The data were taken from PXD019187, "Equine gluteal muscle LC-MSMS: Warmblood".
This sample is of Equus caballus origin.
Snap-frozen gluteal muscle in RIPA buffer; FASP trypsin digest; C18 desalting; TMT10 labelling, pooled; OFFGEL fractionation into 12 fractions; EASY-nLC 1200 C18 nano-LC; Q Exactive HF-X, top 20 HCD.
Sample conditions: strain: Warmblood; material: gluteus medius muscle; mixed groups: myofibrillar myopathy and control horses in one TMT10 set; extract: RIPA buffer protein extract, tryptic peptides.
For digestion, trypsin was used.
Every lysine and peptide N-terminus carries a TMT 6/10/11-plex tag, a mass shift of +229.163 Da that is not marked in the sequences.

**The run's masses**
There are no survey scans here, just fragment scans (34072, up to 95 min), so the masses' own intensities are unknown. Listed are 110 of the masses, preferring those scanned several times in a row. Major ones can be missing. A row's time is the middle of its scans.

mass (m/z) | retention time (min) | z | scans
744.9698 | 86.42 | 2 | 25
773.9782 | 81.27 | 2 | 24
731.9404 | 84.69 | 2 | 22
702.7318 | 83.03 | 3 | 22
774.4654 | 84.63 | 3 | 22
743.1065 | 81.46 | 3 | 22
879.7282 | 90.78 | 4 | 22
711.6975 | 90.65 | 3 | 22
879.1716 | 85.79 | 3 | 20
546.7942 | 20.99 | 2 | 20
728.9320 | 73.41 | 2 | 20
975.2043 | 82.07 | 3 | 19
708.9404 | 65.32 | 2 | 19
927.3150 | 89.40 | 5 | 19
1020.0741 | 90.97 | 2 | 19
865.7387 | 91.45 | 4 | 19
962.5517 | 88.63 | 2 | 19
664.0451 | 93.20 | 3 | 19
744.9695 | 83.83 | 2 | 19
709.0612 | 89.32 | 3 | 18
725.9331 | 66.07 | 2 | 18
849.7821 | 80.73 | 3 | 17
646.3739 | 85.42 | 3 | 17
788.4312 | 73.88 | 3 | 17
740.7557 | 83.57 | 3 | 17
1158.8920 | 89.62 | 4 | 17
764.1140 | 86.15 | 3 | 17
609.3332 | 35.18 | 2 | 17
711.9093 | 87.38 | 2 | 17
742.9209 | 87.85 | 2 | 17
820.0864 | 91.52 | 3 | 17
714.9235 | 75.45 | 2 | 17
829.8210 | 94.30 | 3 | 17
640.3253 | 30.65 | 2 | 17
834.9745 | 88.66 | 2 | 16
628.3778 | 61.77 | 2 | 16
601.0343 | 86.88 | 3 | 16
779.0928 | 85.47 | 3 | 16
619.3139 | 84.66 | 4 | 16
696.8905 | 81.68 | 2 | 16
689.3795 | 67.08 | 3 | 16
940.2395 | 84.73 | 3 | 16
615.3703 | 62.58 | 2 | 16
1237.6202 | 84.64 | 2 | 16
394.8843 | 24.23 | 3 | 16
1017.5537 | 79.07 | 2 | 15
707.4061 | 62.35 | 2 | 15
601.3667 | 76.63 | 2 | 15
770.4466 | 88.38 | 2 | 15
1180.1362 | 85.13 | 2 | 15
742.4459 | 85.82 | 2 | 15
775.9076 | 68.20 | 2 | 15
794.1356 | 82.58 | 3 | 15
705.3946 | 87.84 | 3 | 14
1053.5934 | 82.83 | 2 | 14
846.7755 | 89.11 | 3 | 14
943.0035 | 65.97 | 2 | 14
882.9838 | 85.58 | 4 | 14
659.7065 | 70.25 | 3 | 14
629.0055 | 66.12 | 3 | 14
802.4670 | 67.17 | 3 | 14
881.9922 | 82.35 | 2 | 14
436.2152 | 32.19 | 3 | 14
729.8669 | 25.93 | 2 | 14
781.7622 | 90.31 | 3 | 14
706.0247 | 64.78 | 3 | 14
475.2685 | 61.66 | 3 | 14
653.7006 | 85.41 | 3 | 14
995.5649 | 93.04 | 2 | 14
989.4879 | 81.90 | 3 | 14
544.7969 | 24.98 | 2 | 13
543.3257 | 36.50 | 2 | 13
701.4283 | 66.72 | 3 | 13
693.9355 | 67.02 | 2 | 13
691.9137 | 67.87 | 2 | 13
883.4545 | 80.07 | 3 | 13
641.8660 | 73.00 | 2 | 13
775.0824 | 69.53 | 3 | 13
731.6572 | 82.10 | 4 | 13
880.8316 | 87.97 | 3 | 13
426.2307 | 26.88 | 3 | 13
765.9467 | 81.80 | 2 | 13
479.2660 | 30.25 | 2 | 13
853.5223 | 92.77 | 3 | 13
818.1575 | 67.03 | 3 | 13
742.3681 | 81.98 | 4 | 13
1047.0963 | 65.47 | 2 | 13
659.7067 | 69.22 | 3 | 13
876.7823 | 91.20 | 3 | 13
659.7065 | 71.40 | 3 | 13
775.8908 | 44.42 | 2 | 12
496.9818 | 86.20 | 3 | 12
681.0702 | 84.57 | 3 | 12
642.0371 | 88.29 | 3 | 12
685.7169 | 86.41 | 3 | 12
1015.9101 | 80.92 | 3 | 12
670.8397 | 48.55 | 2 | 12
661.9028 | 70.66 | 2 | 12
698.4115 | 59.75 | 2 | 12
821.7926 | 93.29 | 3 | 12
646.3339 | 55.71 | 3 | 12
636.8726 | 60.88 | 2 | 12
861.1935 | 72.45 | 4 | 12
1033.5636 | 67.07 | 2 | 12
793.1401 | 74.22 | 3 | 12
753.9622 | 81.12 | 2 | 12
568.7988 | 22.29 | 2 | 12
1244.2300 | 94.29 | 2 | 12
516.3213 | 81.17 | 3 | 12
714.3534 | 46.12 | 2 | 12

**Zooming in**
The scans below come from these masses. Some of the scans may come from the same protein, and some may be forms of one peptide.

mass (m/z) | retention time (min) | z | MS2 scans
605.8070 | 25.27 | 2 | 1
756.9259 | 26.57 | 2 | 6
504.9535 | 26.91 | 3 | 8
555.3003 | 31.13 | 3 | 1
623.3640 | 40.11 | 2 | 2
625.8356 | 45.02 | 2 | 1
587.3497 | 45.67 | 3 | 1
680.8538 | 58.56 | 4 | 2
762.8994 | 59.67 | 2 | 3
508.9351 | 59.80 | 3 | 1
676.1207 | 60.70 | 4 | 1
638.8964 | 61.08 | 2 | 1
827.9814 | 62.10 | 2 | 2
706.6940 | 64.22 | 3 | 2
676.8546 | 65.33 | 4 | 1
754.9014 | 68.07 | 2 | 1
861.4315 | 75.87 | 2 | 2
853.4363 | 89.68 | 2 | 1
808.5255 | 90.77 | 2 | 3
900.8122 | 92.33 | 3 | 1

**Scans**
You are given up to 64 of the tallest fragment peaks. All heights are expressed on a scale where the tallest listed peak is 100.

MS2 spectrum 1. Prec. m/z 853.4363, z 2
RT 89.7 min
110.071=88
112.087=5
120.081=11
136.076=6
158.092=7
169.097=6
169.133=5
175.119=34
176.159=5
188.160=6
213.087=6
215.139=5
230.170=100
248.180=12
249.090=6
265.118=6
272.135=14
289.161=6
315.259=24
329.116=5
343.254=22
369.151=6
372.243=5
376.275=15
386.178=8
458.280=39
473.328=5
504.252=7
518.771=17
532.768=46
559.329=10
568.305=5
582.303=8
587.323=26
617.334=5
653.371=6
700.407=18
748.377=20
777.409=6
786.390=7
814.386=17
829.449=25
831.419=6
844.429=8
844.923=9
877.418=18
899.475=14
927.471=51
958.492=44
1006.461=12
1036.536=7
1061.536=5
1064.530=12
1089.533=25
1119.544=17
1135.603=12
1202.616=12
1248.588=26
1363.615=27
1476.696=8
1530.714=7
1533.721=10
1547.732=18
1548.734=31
Marked peaks:
175.119,y1+
289.161,y2+
504.252,y4+
617.334,y5+
748.377,y6+
877.418,y7+
1006.461,y8+
1119.544,y9+
1248.588,y10+
1363.615,y11+
343.254,b1+
458.280,b2+
587.323,b3+
700.407,b4+
829.449,b5+
958.492,b6+
1089.533,b7+
1202.616,b8+
158.092,y1-NH3+
272.135,y2-NH3+
386.178,y3-NH3+
315.259,a1+
559.329,a3+
1061.536,a7+
844.429,precursor-H2O++
844.923,precursor-NH3++
215.139,int LT
112.087,immonium R-NH3
230.170,tag ion
Leading candidate: IDELEEMLTNNR
Match confidence: secure
Not ruled out: nothing close

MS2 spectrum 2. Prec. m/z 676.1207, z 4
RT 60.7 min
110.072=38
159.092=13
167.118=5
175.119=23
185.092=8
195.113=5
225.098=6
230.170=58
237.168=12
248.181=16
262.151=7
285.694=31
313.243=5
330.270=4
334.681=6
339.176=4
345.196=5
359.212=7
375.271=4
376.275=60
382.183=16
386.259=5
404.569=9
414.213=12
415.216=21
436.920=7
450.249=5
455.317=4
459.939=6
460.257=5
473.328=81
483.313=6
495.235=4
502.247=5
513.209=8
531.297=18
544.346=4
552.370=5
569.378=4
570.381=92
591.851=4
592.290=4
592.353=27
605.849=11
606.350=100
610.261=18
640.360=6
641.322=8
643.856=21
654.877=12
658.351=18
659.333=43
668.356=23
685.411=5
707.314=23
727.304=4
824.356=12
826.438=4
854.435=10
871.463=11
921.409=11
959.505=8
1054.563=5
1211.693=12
Marked peaks:
376.275,y1+
473.328,y2+
237.168,y2++
570.381,y3+
285.694,y3++
685.411,y4+
359.212,b1+
460.257,b2+
531.297,b3+
668.356,b4+
334.681,b4++
854.435,b5+
1211.693,b6+
606.350,b6++
404.569,b6+++
654.877,b7++
436.920,b7+++
959.505,b12++
455.317,y2-H2O+
552.370,y3-H2O+
640.360,a4+
826.438,a5+
167.118,int PP-CO
195.113,int PP
495.235,int PPWN
513.209,int PWND
544.346,int WK
592.290,int PPPWN
610.261,int PPWND
707.314,int PPPWND
727.304,int PWNDVD
110.072,immonium H
159.092,immonium W
230.170,tag ion
Leading candidate: ETAHWKPPPWNDVDPPK
Match confidence: secure
Not ruled out: nothing close

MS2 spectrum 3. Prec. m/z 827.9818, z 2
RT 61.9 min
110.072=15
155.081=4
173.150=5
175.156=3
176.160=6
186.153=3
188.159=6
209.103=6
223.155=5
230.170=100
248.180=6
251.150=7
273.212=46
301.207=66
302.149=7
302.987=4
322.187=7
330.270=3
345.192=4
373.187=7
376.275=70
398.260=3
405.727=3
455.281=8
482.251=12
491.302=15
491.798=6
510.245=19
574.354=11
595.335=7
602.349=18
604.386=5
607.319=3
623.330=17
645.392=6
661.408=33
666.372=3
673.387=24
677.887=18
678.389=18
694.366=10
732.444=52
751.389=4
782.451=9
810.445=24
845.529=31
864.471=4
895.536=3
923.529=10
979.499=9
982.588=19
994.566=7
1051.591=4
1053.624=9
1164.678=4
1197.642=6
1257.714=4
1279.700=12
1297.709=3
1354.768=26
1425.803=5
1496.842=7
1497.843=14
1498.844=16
Marked peaks:
376.275,y1+
491.302,y2+
604.386,y3+
661.408,y4+
732.444,y5+
845.529,y6+
982.588,y7+
491.798,y7++
1053.624,y8+
1257.714,y10+
1354.768,y11+
677.887,y11++
301.207,b1+
398.260,b2+
455.281,b3+
602.349,b4+
673.387,b5+
810.445,b6+
405.727,b6++
923.529,b7+
994.566,b8+
1051.591,b9+
1164.678,b10+
1279.700,b11+
273.212,a1+
574.354,a4+
645.392,a5+
782.451,a6+
895.536,a7+
155.081,int PG
209.103,int AH
223.155,int HL-CO
251.150,int HL
302.149,int PGF
322.187,int AHL
373.187,int PGFA
510.245,int PGFAH
623.330,int PGFAHL
110.072,immonium H
230.170,tag ion
678.389,y11++ isotope
Leading candidate: APGFAHLAGLDK
Match confidence: secure
Not ruled out: nothing close

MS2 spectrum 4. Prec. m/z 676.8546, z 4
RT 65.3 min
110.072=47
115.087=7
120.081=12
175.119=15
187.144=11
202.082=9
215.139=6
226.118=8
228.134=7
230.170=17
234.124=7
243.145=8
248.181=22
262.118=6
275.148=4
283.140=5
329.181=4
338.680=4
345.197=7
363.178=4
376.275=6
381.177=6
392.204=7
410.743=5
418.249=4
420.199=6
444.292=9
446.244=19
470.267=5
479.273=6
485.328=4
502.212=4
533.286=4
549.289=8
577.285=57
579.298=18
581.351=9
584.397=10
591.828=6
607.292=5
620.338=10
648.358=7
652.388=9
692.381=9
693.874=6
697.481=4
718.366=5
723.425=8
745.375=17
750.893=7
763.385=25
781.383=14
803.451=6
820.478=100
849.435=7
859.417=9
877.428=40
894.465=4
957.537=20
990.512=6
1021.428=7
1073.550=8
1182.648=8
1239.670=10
Marked peaks:
175.119,y1+
444.292,y4+
581.351,y5+
652.388,y6+
723.425,y7+
820.478,y8+
410.743,y8++
957.537,y9+
479.273,y9++
1182.648,y11+
591.828,y11++
1239.670,y12+
620.338,y12++
693.874,y13++
750.893,y14++
345.197,b1+
446.244,b2+
577.285,b3+
763.385,b5+
877.428,b6+
990.512,b7+
803.451,y8-NH3+
745.375,b5-H2O+
859.417,b6-H2O+
1073.550,b8-H2O+
418.249,a2+
549.289,a3+
849.435,a6+
187.144,int LT-CO
202.082,int SN
215.139,int LT
226.118,int PQ
228.134,int NL
234.124,int NF-CO
262.118,int NF
283.140,int GPQ
329.181,int NLT
363.178,int PQH
420.199,int GPQH
533.286,int PAAHGV
110.072,immonium H
120.081,immonium F
230.170,tag ion
Leading candidate: DTMVSNLTLNFGPQHPAAHGVLR
Match confidence: secure
Not ruled out: nothing close
Probable co-eluting peptide: AIAVLTSGGDAQGMNAAVR (3+, m/z 677.70): b3+ 485.328, b4+ 584.397, b5+ 697.481, y7+ 718.366

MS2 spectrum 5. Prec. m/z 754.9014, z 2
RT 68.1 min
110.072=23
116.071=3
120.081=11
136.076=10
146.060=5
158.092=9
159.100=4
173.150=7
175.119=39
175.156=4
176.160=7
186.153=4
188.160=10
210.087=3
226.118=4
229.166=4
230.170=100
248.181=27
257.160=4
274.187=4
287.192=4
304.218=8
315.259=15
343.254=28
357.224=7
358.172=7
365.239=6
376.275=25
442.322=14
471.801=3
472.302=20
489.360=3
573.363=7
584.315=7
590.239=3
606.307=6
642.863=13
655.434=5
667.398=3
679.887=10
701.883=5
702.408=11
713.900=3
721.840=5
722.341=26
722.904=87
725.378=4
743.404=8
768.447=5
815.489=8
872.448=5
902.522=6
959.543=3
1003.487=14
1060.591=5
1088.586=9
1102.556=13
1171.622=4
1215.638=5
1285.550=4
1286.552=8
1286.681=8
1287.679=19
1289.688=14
Marked peaks:
175.119,y1+
274.187,y2+
343.254,b1+
442.322,b2+
573.363,b3+
702.408,b4+
815.489,b5+
902.522,b6+
959.543,b7+
1088.586,b8+
158.092,y1-NH3+
257.160,y2-NH3+
357.224,y3-CH4SO+
743.404,y7-CH4SO+
872.448,y8-CH4SO+
1003.487,y9-CH4SO+
1102.556,y10-CH4SO+
1171.622,b9-CH4SO+
315.259,a1+
1060.591,a8+
722.904,precursor-CH4SO++
230.170,tag ion
Leading candidate: LVMELSGEM(+15.99)VR
Match confidence: secure
Not ruled out: nothing close

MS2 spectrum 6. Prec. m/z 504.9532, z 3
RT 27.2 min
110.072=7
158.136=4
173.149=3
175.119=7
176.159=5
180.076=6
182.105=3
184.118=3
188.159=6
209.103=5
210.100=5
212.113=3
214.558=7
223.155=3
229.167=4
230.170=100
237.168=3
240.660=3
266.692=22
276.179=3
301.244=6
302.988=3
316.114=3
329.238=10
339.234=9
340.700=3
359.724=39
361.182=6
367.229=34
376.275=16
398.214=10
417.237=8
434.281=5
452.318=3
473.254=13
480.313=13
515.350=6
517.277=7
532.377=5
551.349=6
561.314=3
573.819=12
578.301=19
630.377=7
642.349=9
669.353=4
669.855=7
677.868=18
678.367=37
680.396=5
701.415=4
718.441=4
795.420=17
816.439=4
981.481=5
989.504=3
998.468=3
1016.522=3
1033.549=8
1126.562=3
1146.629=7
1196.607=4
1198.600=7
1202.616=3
Marked peaks:
376.275,y1+
532.377,y2+
266.692,y2++
718.441,y4+
359.724,y4++
417.237,y5++
1033.549,y7+
517.277,y7++
1146.629,y8+
573.819,y8++
367.229,b1+
184.118,b1++
480.313,b2+
240.660,b2++
551.349,b3+
276.179,b3++
680.396,b4+
340.700,b4++
795.420,b5+
398.214,b5++
981.481,b7+
515.350,y2-NH3+
630.377,y3-NH3+
701.415,y4-NH3+
816.439,y5-NH3+
1016.522,y7-NH3+
339.234,a1+
452.318,a2+
316.114,int AED
110.072,immonium H
230.170,tag ion
Leading candidate: HIAEDADRK
Match confidence: secure
Not ruled out: nothing close

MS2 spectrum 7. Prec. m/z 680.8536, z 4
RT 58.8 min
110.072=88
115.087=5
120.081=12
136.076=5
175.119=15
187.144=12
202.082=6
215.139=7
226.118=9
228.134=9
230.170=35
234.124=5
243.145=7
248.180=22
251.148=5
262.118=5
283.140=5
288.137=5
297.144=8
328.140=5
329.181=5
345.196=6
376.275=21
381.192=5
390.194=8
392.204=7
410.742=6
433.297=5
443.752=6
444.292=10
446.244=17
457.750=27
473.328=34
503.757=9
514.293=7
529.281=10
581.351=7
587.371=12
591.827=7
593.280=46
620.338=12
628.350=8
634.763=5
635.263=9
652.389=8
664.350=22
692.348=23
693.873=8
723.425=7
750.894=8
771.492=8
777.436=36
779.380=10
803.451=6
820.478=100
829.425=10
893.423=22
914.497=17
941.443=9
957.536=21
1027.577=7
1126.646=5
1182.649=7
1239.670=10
Relative to scan 4, this peptide measures about 16.00 Da heavier. Shared peaks include that scan's y8++, y9+, y11+, y11++, y12+, y12++, y13++ and y14++. Moved by the same mass: scan 4's b3+ to 593.280, b5+ to 779.380, b6+ to 893.423.
Marked peaks:
175.119,y1+
444.292,y4+
581.351,y5+
652.389,y6+
723.425,y7+
820.478,y8+
410.742,y8++
957.536,y9+
1182.649,y11+
591.827,y11++
1239.670,y12+
620.338,y12++
693.873,y13++
750.894,y14++
914.497,y17++
345.196,b1+
446.244,b2+
593.280,b3+
692.348,b4+
779.380,b5+
893.423,b6+
803.451,y8-NH3+
529.281,b3-CH4SO+
628.350,b4-CH4SO+
829.425,b6-CH4SO+
664.350,a4+
187.144,int LT-CO
202.082,int SN
215.139,int LT
226.118,int PQ
228.134,int NL
234.124,int NF-CO
262.118,int NF
283.140,int GPQ
329.181,int NLT
110.072,immonium H
120.081,immonium F
230.170,tag ion
Leading candidate: DTM(+15.99)VSNLTLNFGPQHPAAHGVLR
Match confidence: secure
Not ruled out: nothing close

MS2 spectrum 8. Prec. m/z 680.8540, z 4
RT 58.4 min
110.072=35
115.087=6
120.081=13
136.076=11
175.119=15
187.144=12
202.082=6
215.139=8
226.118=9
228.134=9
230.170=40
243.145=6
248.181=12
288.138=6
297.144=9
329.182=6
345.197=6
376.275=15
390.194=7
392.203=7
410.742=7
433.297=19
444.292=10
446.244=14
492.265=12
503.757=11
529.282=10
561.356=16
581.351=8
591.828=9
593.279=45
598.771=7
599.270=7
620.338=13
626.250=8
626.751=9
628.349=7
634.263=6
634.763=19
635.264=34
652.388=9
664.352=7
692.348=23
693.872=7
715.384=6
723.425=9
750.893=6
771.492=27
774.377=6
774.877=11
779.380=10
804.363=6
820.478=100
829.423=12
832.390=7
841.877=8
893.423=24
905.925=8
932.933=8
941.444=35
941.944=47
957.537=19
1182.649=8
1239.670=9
The same precursor as scan 7 and at about the same time. Recurring here: that scan's y8++, y9+, y11+, y11++, y12+, y12++, y13++ and y14++.
Marked peaks:
175.119,y1+
444.292,y4+
581.351,y5+
652.388,y6+
723.425,y7+
820.478,y8+
410.742,y8++
957.537,y9+
1182.649,y11+
591.828,y11++
1239.670,y12+
620.338,y12++
693.872,y13++
750.893,y14++
345.197,b1+
446.244,b2+
593.279,b3+
692.348,b4+
779.380,b5+
893.423,b6+
529.282,b3-CH4SO+
628.349,b4-CH4SO+
715.384,b5-CH4SO+
829.423,b6-CH4SO+
664.352,a4+
187.144,int LT-CO
202.082,int SN
215.139,int LT
226.118,int PQ
228.134,int NL
329.182,int NLT
110.072,immonium H
120.081,immonium F
230.170,tag ion
Leading candidate: DTM(+15.99)VSNLTLNFGPQHPAAHGVLR
Match confidence: secure
Not ruled out: nothing close

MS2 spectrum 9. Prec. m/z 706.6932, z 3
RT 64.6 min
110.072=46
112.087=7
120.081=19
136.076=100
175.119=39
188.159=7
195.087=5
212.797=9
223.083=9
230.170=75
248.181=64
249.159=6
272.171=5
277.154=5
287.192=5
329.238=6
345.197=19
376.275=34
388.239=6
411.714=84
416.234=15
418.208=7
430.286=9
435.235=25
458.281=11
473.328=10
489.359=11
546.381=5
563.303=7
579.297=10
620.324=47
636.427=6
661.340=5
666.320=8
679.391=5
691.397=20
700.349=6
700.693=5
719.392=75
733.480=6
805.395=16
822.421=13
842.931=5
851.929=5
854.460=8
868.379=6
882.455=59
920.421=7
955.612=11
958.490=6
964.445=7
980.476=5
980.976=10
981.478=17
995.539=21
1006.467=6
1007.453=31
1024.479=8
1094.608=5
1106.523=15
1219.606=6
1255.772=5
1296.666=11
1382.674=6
Marked peaks:
175.119,y1+
435.235,y3+
822.421,y7+
411.714,y7++
1024.479,y9+
700.349,y12++
851.929,y15++
287.192,b1+
416.234,b2+
563.303,b3+
620.324,b4+
719.392,b5+
882.455,b6+
995.539,b7+
1094.608,b8+
1296.666,b10+
418.208,y3-NH3+
661.340,y5-NH3+
805.395,y7-NH3+
920.421,y8-NH3+
1006.467,y9-H2O+
1007.453,y9-NH3+
1106.523,y10-NH3+
1219.606,y11-NH3+
1382.674,y12-NH3+
842.931,y15-H2O++
388.239,a2+
691.397,a5+
854.460,a6+
700.693,precursor-H2O+++
249.159,int YL-CO
277.154,int YL
112.087,immonium R-NH3
120.081,immonium F
136.076,immonium Y
230.170,tag ion
Leading candidate: GEFGVYLVSDGSSRPYR
Match confidence: secure
Not ruled out: nothing close

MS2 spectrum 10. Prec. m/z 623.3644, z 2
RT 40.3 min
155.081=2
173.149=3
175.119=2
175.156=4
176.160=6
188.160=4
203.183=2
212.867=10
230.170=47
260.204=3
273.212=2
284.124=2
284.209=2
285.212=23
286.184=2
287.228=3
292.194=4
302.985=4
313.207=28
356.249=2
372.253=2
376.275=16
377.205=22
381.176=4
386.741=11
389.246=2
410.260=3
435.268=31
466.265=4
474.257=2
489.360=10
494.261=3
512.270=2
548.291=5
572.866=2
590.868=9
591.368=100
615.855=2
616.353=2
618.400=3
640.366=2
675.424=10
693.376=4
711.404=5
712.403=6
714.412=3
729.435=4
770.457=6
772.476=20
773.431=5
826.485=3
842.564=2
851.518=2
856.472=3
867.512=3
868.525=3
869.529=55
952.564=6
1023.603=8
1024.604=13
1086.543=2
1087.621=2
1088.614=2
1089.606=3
Marked peaks:
376.275,y1+
489.360,y2+
618.400,y3+
675.424,y4+
772.476,y5+
386.741,y5++
869.529,y6+
435.268,y6++
377.205,b1+
474.257,b2+
851.518,y6-H2O+
410.260,b2-CH4SO+
693.376,b5-CH4SO+
591.368,precursor-CH4SO++
284.124,int PGE
381.176,int PPGE
494.261,int PPGEI
230.170,tag ion
Leading candidate: M(+15.99)PPGEIK
Match confidence: secure
Not ruled out: nothing close

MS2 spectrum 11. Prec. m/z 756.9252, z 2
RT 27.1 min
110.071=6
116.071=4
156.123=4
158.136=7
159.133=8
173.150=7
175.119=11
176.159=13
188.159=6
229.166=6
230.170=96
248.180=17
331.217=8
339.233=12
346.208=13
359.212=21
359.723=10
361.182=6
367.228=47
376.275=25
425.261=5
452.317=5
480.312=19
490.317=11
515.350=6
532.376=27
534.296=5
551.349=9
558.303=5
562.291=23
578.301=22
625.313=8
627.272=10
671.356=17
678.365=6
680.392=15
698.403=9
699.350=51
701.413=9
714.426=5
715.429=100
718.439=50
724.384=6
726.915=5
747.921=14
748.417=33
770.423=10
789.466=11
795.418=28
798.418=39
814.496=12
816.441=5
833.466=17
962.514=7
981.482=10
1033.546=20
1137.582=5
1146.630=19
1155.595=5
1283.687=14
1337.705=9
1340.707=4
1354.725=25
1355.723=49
Same neutral mass as scan 6, in a different charge state and at about the same time. Shared peaks include scan 6's b5+, b7+, y1+, y2+, y4+, y4++, y7+ and y8+.
Marked peaks:
376.275,y1+
532.376,y2+
718.439,y4+
359.723,y4++
833.466,y5+
962.514,y6+
1033.546,y7+
1146.630,y8+
367.228,b1+
480.312,b2+
551.349,b3+
680.392,b4+
795.418,b5+
981.482,b7+
1137.582,b8+
515.350,y2-NH3+
701.413,y4-NH3+
816.441,y5-NH3+
339.233,a1+
452.317,a2+
747.921,precursor-H2O++
748.417,precursor-NH3++
110.071,immonium H
230.170,tag ion
Leading candidate: HIAEDADRK
Match confidence: secure
Not ruled out: nothing close

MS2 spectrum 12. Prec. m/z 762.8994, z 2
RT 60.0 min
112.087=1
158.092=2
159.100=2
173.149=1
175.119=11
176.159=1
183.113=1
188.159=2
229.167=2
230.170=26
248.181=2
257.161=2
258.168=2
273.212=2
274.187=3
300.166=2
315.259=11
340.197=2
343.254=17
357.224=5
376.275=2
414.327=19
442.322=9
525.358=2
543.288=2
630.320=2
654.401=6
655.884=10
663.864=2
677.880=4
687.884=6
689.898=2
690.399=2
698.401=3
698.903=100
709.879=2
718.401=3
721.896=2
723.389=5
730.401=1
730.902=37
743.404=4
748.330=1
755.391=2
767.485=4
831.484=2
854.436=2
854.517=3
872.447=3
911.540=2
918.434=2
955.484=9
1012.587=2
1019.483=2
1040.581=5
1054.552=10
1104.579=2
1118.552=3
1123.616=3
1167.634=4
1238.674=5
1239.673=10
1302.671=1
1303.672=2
Against scan 5, this peptide measures about 16.00 Da heavier. The peaks in common include that scan's b1+, b2+, y1+ and y2+. Shifted by that mass: that scan's b4+ to 718.401, b5+ to 831.484, b8+ to 1104.579.
Marked peaks:
175.119,y1+
274.187,y2+
343.254,b1+
442.322,b2+
718.401,b4+
831.484,b5+
1104.579,b8+
158.092,y1-NH3+
257.161,y2-NH3+
357.224,y3-CH4SO+
543.288,y5-CH4SO+
630.320,y6-CH4SO+
743.404,y7-CH4SO+
872.447,y8-CH4SO+
918.434,y8-H2O+
1019.483,y9-CH4SO+
1118.552,y10-CH4SO+
525.358,b3-CH4SO+
654.401,b4-CH4SO+
767.485,b5-CH4SO+
854.517,b6-CH4SO+
911.540,b7-CH4SO+
1040.581,b8-CH4SO+
315.259,a1+
414.327,a2+
730.902,precursor-CH4SO++
112.087,immonium R-NH3
230.170,tag ion
Leading candidate: LVM(+15.99)ELSGEM(+15.99)VR
Match confidence: secure
Not ruled out: nothing close

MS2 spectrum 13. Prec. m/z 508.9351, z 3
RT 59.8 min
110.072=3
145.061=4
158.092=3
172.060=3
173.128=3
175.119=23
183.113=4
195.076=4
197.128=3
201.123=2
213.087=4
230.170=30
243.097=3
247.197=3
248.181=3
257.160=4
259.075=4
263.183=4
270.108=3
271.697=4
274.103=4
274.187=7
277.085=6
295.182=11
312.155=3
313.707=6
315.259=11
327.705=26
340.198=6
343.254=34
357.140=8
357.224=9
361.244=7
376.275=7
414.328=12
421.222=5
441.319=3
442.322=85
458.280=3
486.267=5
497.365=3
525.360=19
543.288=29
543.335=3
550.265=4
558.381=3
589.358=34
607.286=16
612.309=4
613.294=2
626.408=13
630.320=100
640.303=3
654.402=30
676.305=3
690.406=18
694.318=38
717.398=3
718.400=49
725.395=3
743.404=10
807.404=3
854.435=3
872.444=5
The same neutral mass as scan 12, at another charge and at about the same time. The peaks in common include scan 12's b1+, b2+, b4+, y1+ and y2+.
Marked peaks:
175.119,y1+
274.187,y2+
421.222,y3+
550.265,y4+
607.286,y5+
694.318,y6+
807.404,y7+
343.254,b1+
442.322,b2+
589.358,b3+
718.400,b4+
158.092,y1-NH3+
257.160,y2-NH3+
357.224,y3-CH4SO+
486.267,y4-CH4SO+
543.288,y5-CH4SO+
630.320,y6-CH4SO+
676.305,y6-H2O+
743.404,y7-CH4SO+
872.444,y8-CH4SO+
525.360,b3-CH4SO+
654.402,b4-CH4SO+
315.259,a1+
414.328,a2+
690.406,a4+
145.061,int SG
173.128,int LS-CO
183.113,int LS-H2O
201.123,int LS
259.075,int M(+15.99)E-H2O
274.103,int SGE
277.085,int M(+15.99)E
230.170,tag ion
Leading candidate: LVM(+15.99)ELSGEM(+15.99)VR
Match confidence: secure
Not ruled out: nothing close

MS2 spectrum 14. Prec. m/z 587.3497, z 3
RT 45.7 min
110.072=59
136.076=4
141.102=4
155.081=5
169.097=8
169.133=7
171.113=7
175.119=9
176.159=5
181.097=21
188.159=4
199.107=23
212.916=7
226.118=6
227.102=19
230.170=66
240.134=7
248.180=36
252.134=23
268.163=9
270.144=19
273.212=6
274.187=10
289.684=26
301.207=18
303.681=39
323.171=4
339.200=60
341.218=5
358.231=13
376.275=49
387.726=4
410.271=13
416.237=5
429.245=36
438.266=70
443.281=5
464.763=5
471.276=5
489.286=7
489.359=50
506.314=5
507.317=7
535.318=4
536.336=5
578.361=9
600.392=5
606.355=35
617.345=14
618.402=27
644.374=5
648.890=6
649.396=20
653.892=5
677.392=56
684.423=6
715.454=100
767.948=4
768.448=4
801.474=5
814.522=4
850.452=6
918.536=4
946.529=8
Marked peaks:
376.275,y1+
489.359,y2+
618.402,y3+
715.454,y4+
358.231,y4++
814.522,y5+
443.281,y6++
301.207,b1+
438.266,b2+
535.318,b3+
268.163,b3++
606.355,b4+
303.681,b4++
677.392,b5+
339.200,b5++
387.726,b6++
946.529,b8+
600.392,y3-H2O+
429.245,b7-H2O++
464.763,b8-H2O++
273.212,a1+
410.271,a2+
578.361,a4+
649.396,a5+
918.536,a8+
141.102,int PA-CO
169.097,int PA
171.113,int AV
181.097,int PT-H2O
199.107,int PT
227.102,int PE
240.134,int PAA
252.134,int APT-H2O
270.144,int APT
110.072,immonium H
230.170,tag ion
Leading candidate: AHPAAPTAVPELK
Match confidence: secure
Not ruled out: nothing close

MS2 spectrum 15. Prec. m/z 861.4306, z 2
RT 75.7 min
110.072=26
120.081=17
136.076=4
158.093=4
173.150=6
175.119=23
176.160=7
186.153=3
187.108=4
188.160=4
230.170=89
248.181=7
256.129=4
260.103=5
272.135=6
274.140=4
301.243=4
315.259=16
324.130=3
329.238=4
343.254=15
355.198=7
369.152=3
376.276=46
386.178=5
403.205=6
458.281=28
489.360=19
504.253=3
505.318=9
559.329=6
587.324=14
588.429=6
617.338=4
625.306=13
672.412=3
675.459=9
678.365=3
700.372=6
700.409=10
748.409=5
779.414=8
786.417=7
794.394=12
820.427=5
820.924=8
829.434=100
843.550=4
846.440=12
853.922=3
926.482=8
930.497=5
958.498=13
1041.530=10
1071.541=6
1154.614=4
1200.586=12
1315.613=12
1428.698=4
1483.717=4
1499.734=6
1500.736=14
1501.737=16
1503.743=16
Compared with scan 1, this peptide measures about 15.99 Da heavier. Recurring here: scan 1's b1+, b2+, b3+, b4+, b6+, y1+, y4+ and y5+.
Marked peaks:
175.119,y1+
403.205,y3+
504.253,y4+
617.338,y5+
343.254,b1+
458.281,b2+
587.324,b3+
700.409,b4+
958.498,b6+
158.093,y1-NH3+
272.135,y2-NH3+
386.178,y3-NH3+
700.372,y6-CH4SO+
1071.541,y9-CH4SO+
1200.586,y10-CH4SO+
1315.613,y11-CH4SO+
1041.530,b7-CH4SO+
1154.614,b8-CH4SO+
315.259,a1+
559.329,a3+
672.412,a4+
930.497,a6+
829.434,precursor-CH4SO++
230.170,tag ion
Leading candidate: IDELEEM(+15.99)LTNNR
Match confidence: secure
Not ruled out: nothing close

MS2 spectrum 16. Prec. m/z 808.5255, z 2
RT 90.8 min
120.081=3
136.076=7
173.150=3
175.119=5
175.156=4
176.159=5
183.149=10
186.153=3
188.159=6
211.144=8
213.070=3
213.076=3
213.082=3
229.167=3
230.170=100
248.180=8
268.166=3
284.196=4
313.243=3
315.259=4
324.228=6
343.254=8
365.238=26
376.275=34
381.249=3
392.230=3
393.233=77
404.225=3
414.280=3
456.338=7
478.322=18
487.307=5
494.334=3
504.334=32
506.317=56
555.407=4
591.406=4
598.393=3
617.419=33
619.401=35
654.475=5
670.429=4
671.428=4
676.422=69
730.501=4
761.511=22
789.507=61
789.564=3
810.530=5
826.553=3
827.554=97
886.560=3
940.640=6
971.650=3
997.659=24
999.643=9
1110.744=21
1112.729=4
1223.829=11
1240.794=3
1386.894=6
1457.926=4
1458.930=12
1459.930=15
Marked peaks:
376.275,y1+
504.334,y2+
617.419,y3+
730.501,y4+
827.554,y5+
414.280,y5++
940.640,y6+
997.659,y7+
1110.744,y8+
1223.829,y9+
393.233,b1+
506.317,b2+
619.401,b3+
676.422,b4+
789.507,b5+
886.560,b6+
999.643,b7+
1112.729,b8+
1240.794,b9+
487.307,y2-NH3+
810.530,y5-NH3+
365.238,a1+
478.322,a2+
591.406,a3+
761.511,a5+
971.650,a7+
183.149,int LP-CO
211.144,int LP
268.166,int GLP
284.196,int ILG
324.228,int LPI
381.249,int LGLP
136.076,immonium Y
230.170,tag ion
Leading candidate: YILGLPILQK
Match confidence: secure
Not ruled out: nothing close

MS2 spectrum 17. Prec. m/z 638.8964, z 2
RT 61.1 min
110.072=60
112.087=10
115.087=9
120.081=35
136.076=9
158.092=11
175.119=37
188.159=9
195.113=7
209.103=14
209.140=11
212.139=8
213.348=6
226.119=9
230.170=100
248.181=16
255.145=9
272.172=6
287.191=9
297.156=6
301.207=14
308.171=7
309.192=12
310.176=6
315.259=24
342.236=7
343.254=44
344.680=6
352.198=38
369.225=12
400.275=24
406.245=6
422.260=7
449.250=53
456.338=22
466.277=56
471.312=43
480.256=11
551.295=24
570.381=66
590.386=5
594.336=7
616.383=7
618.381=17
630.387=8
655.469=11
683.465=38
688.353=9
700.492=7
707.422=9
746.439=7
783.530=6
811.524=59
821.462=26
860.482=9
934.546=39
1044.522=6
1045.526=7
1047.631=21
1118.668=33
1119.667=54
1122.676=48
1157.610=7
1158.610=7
Marked peaks:
175.119,y1+
272.172,y2+
369.225,y3+
466.277,y4+
594.336,y5+
707.422,y6+
821.462,y7+
934.546,y8+
343.254,b1+
456.338,b2+
570.381,b3+
683.465,b4+
811.524,b5+
158.092,y1-NH3+
255.145,y2-NH3+
352.198,y3-NH3+
449.250,y4-NH3+
315.259,a1+
655.469,a4+
783.530,a5+
630.387,precursor-NH3++
195.113,int PP
226.119,int QP
112.087,immonium R-NH3
230.170,tag ion
Leading candidate: LLNIQPPPR
Match confidence: secure
Not ruled out: nothing close
Probable co-eluting peptide: AVAFQNPQAHVIENLHAAAYR (4+, m/z 638.09): b2+ 400.275, b3+ 471.312, y4+ 480.256, y5+ 551.295, b4+ 618.381, y6+ 688.353, b5+ 746.439, b6+ 860.482, y9+ 1044.522, y10+ 1157.610

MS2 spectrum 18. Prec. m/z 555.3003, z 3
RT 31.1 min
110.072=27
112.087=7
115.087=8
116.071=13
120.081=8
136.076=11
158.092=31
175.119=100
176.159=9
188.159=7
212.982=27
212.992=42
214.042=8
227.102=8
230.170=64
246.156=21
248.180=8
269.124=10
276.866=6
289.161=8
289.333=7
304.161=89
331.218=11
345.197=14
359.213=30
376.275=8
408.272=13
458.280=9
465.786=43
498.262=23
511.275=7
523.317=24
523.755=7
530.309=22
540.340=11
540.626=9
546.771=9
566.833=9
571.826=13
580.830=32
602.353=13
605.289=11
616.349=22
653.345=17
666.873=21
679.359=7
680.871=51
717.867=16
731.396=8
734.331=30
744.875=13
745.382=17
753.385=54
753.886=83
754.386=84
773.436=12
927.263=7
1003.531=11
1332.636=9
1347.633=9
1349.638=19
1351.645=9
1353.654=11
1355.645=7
Marked peaks:
175.119,y1+
304.161,y2+
605.289,y5+
734.331,y6+
653.345,y9++
359.213,b1+
458.280,b2+
408.272,b3++
465.786,b4++
530.309,b5++
580.830,b6++
616.349,b7++
680.871,b8++
158.092,y1-NH3+
571.826,b6-H2O++
331.218,a1+
112.087,immonium R-NH3
230.170,tag ion
Leading candidate: EVKDETAEER
Match confidence: secure
Not ruled out: nothing close

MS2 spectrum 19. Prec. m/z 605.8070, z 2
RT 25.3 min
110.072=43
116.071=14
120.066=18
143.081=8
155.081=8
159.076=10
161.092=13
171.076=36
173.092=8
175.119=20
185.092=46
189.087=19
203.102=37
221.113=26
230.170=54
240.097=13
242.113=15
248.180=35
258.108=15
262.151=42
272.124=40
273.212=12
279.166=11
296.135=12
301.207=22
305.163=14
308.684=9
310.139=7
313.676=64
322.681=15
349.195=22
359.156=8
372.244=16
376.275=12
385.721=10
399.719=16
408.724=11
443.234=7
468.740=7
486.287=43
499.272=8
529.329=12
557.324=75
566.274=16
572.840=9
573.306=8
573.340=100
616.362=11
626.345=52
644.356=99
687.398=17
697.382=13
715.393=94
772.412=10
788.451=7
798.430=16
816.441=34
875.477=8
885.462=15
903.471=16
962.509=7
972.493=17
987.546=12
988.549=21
Marked peaks:
120.066,y1+
221.113,y2+
301.207,b1+
372.244,b2+
486.287,b3+
557.324,b4+
644.356,b5+
715.393,b6+
816.441,b7+
903.471,b8+
203.102,y2-H2O+
626.345,b5-H2O+
697.382,b6-H2O+
798.430,b7-H2O+
885.462,b8-H2O+
972.493,b9-H2O+
273.212,a1+
529.329,a4+
616.362,a5+
687.398,a6+
788.451,a7+
875.477,a8+
230.170,tag ion
Leading candidate: AANASATSSTT
Match confidence: secure
Not ruled out: nothing close

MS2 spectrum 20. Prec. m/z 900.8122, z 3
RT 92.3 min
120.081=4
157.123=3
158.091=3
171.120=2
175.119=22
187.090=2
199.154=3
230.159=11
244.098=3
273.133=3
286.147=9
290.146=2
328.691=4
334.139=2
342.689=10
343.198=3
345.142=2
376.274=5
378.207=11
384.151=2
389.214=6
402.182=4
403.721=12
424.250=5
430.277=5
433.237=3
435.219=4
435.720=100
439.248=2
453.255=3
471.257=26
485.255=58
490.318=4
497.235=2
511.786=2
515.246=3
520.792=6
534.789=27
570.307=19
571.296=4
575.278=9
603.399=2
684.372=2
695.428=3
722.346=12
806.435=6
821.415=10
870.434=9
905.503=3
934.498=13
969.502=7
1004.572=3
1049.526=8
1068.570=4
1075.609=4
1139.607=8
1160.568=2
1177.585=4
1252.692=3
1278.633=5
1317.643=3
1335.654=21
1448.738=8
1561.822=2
Marked peaks:
175.119,y1+
290.146,y2+
389.214,y3+
575.278,y5+
722.346,y6+
821.415,y7+
934.498,y8+
1049.526,y9+
1177.585,y10+
1278.633,y11+
1335.654,y12+
1448.738,y13+
1561.822,y14+
424.250,b2+
286.147,b3++
684.372,b4+
342.689,b4++
378.207,b5++
870.434,b6+
435.720,b6++
969.502,b7+
485.255,b7++
1068.570,b8+
534.789,b8++
1139.607,b9+
570.307,b9++
1252.692,b10+
158.091,y1-NH3+
1160.568,y10-NH3+
1317.643,y12-H2O+
806.435,b6-CH4SO+
905.503,b7-CH4SO+
1004.572,b8-CH4SO+
1075.609,b9-CH4SO+
334.139,int FGE
345.142,int TQD
120.081,immonium F
Leading candidate: GHM(+15.99)LADVVAIIGTQDIVFGEVDR
Match confidence: secure
Not ruled out: nothing close

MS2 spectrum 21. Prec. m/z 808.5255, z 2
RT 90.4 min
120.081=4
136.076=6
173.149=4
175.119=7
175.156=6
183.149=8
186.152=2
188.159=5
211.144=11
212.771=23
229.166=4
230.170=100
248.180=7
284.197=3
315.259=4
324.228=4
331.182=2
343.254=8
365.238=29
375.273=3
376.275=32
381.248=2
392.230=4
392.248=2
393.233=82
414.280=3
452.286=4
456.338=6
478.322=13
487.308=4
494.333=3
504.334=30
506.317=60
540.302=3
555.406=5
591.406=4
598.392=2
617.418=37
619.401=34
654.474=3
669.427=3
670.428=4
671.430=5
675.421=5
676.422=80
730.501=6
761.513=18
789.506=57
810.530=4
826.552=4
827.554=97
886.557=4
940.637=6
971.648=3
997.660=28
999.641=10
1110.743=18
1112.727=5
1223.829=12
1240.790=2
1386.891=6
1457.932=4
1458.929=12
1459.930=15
Same precursor as scan 16 and at about the same time. The peaks in common include that scan's y3+, y4+, y5+, y5++, y6+, y7+, y8+ and y9+.
Marked peaks:
376.275,y1+
504.334,y2+
617.418,y3+
730.501,y4+
827.554,y5+
414.280,y5++
940.637,y6+
997.660,y7+
1110.743,y8+
1223.829,y9+
393.233,b1+
506.317,b2+
619.401,b3+
676.422,b4+
789.506,b5+
886.557,b6+
999.641,b7+
1112.727,b8+
1240.790,b9+
487.308,y2-NH3+
810.530,y5-NH3+
365.238,a1+
478.322,a2+
591.406,a3+
761.513,a5+
971.648,a7+
183.149,int LP-CO
211.144,int LP
284.197,int ILG
324.228,int LPI
381.248,int LGLP
452.286,int PILQ
136.076,immonium Y
230.170,tag ion
Leading candidate: YILGLPILQK
Match confidence: secure
Not ruled out: nothing close

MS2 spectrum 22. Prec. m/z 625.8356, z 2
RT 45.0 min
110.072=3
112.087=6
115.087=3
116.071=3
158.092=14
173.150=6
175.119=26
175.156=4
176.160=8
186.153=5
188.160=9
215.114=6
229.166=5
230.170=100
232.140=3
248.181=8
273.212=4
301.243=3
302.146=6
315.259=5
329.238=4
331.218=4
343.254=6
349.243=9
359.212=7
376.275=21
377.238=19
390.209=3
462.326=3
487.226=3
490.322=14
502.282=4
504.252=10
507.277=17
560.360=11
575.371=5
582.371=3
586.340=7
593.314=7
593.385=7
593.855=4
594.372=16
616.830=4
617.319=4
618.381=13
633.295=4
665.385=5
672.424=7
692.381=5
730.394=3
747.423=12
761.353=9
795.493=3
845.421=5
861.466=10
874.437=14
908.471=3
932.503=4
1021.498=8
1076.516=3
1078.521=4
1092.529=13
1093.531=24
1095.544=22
Marked peaks:
175.119,y1+
232.140,y2+
390.209,y4+
504.252,y5+
633.295,y6+
761.353,y7+
874.437,y8+
377.238,b1+
490.322,b2+
618.381,b3+
747.423,b4+
861.466,b5+
932.503,b6+
158.092,y1-NH3+
215.114,y2-NH3+
302.146,y3-NH3+
487.226,y5-NH3+
730.394,b4-NH3+
349.243,a1+
462.326,a2+
616.830,precursor-H2O++
617.319,precursor-NH3++
112.087,immonium R-NH3
230.170,tag ion
Leading candidate: FLQENASGR
Match confidence: secure
Not ruled out: nothing close

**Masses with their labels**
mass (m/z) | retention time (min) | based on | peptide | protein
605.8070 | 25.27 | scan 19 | AANASATSSTT | RNF123
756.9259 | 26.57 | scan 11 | HIAEDADRK | TPM1
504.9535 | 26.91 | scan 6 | HIAEDADRK | TPM1
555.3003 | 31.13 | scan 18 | EVKDETAEER | RNF123
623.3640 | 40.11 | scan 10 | M(+15.99)PPGEIK | NDUFS2
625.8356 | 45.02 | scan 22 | FLQENASGR | RNF123
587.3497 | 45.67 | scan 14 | AHPAAPTAVPELK | NMNAT3
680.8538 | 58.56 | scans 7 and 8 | DTM(+15.99)VSNLTLNFGPQHPAAHGVLR | NDUFS2
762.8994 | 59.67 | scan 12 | LVM(+15.99)ELSGEM(+15.99)VR | NDUFS2
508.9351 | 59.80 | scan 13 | LVM(+15.99)ELSGEM(+15.99)VR | NDUFS2
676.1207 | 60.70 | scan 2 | ETAHWKPPPWNDVDPPK | NDUFS2
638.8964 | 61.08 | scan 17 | LLNIQPPPR | NDUFS2
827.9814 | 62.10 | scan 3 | APGFAHLAGLDK | NDUFS2
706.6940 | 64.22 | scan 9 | GEFGVYLVSDGSSRPYR | NDUFS2
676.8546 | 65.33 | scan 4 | DTMVSNLTLNFGPQHPAAHGVLR | NDUFS2
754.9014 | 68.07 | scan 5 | LVMELSGEM(+15.99)VR | NDUFS2
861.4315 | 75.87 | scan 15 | IDELEEM(+15.99)LTNNR | NDUFS2
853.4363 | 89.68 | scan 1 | IDELEEMLTNNR | NDUFS2
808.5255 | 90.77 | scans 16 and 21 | YILGLPILQK | NMNAT3
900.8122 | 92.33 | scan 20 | GHM(+15.99)LADVVAIIGTQDIVFGEVDR | NDUFS2

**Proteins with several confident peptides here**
- Scans 1, 2, 3, 4, 5, 7, 8, 9, 10, 12, 13, 15, 17 and 20: 9 peptides of NADH dehydrogenase [ubiquinone] iron-sulfur protein 2, mitochondrial (NDUFS2, A0A9L0SFL8). These scans cover residues 124-174, 225-233, 322-333, 418-424, 472-488, 493-504 and 508-530 of its 530 residues.
- Scans 14, 16 and 21: 2 peptides of Nicotinamide-nucleotide adenylyltransferase (NMNAT3, A0A9L0RJ69). These scans cover residues 119-131 and 175-184 of its 244 residues.
- Scans 18, 19 and 22: 3 peptides of E3 ubiquitin-protein ligase RNF123 (RNF123, F6TXP6). These scans cover residues 471-480, 534-542 and 1328-1338 of its 1338 residues.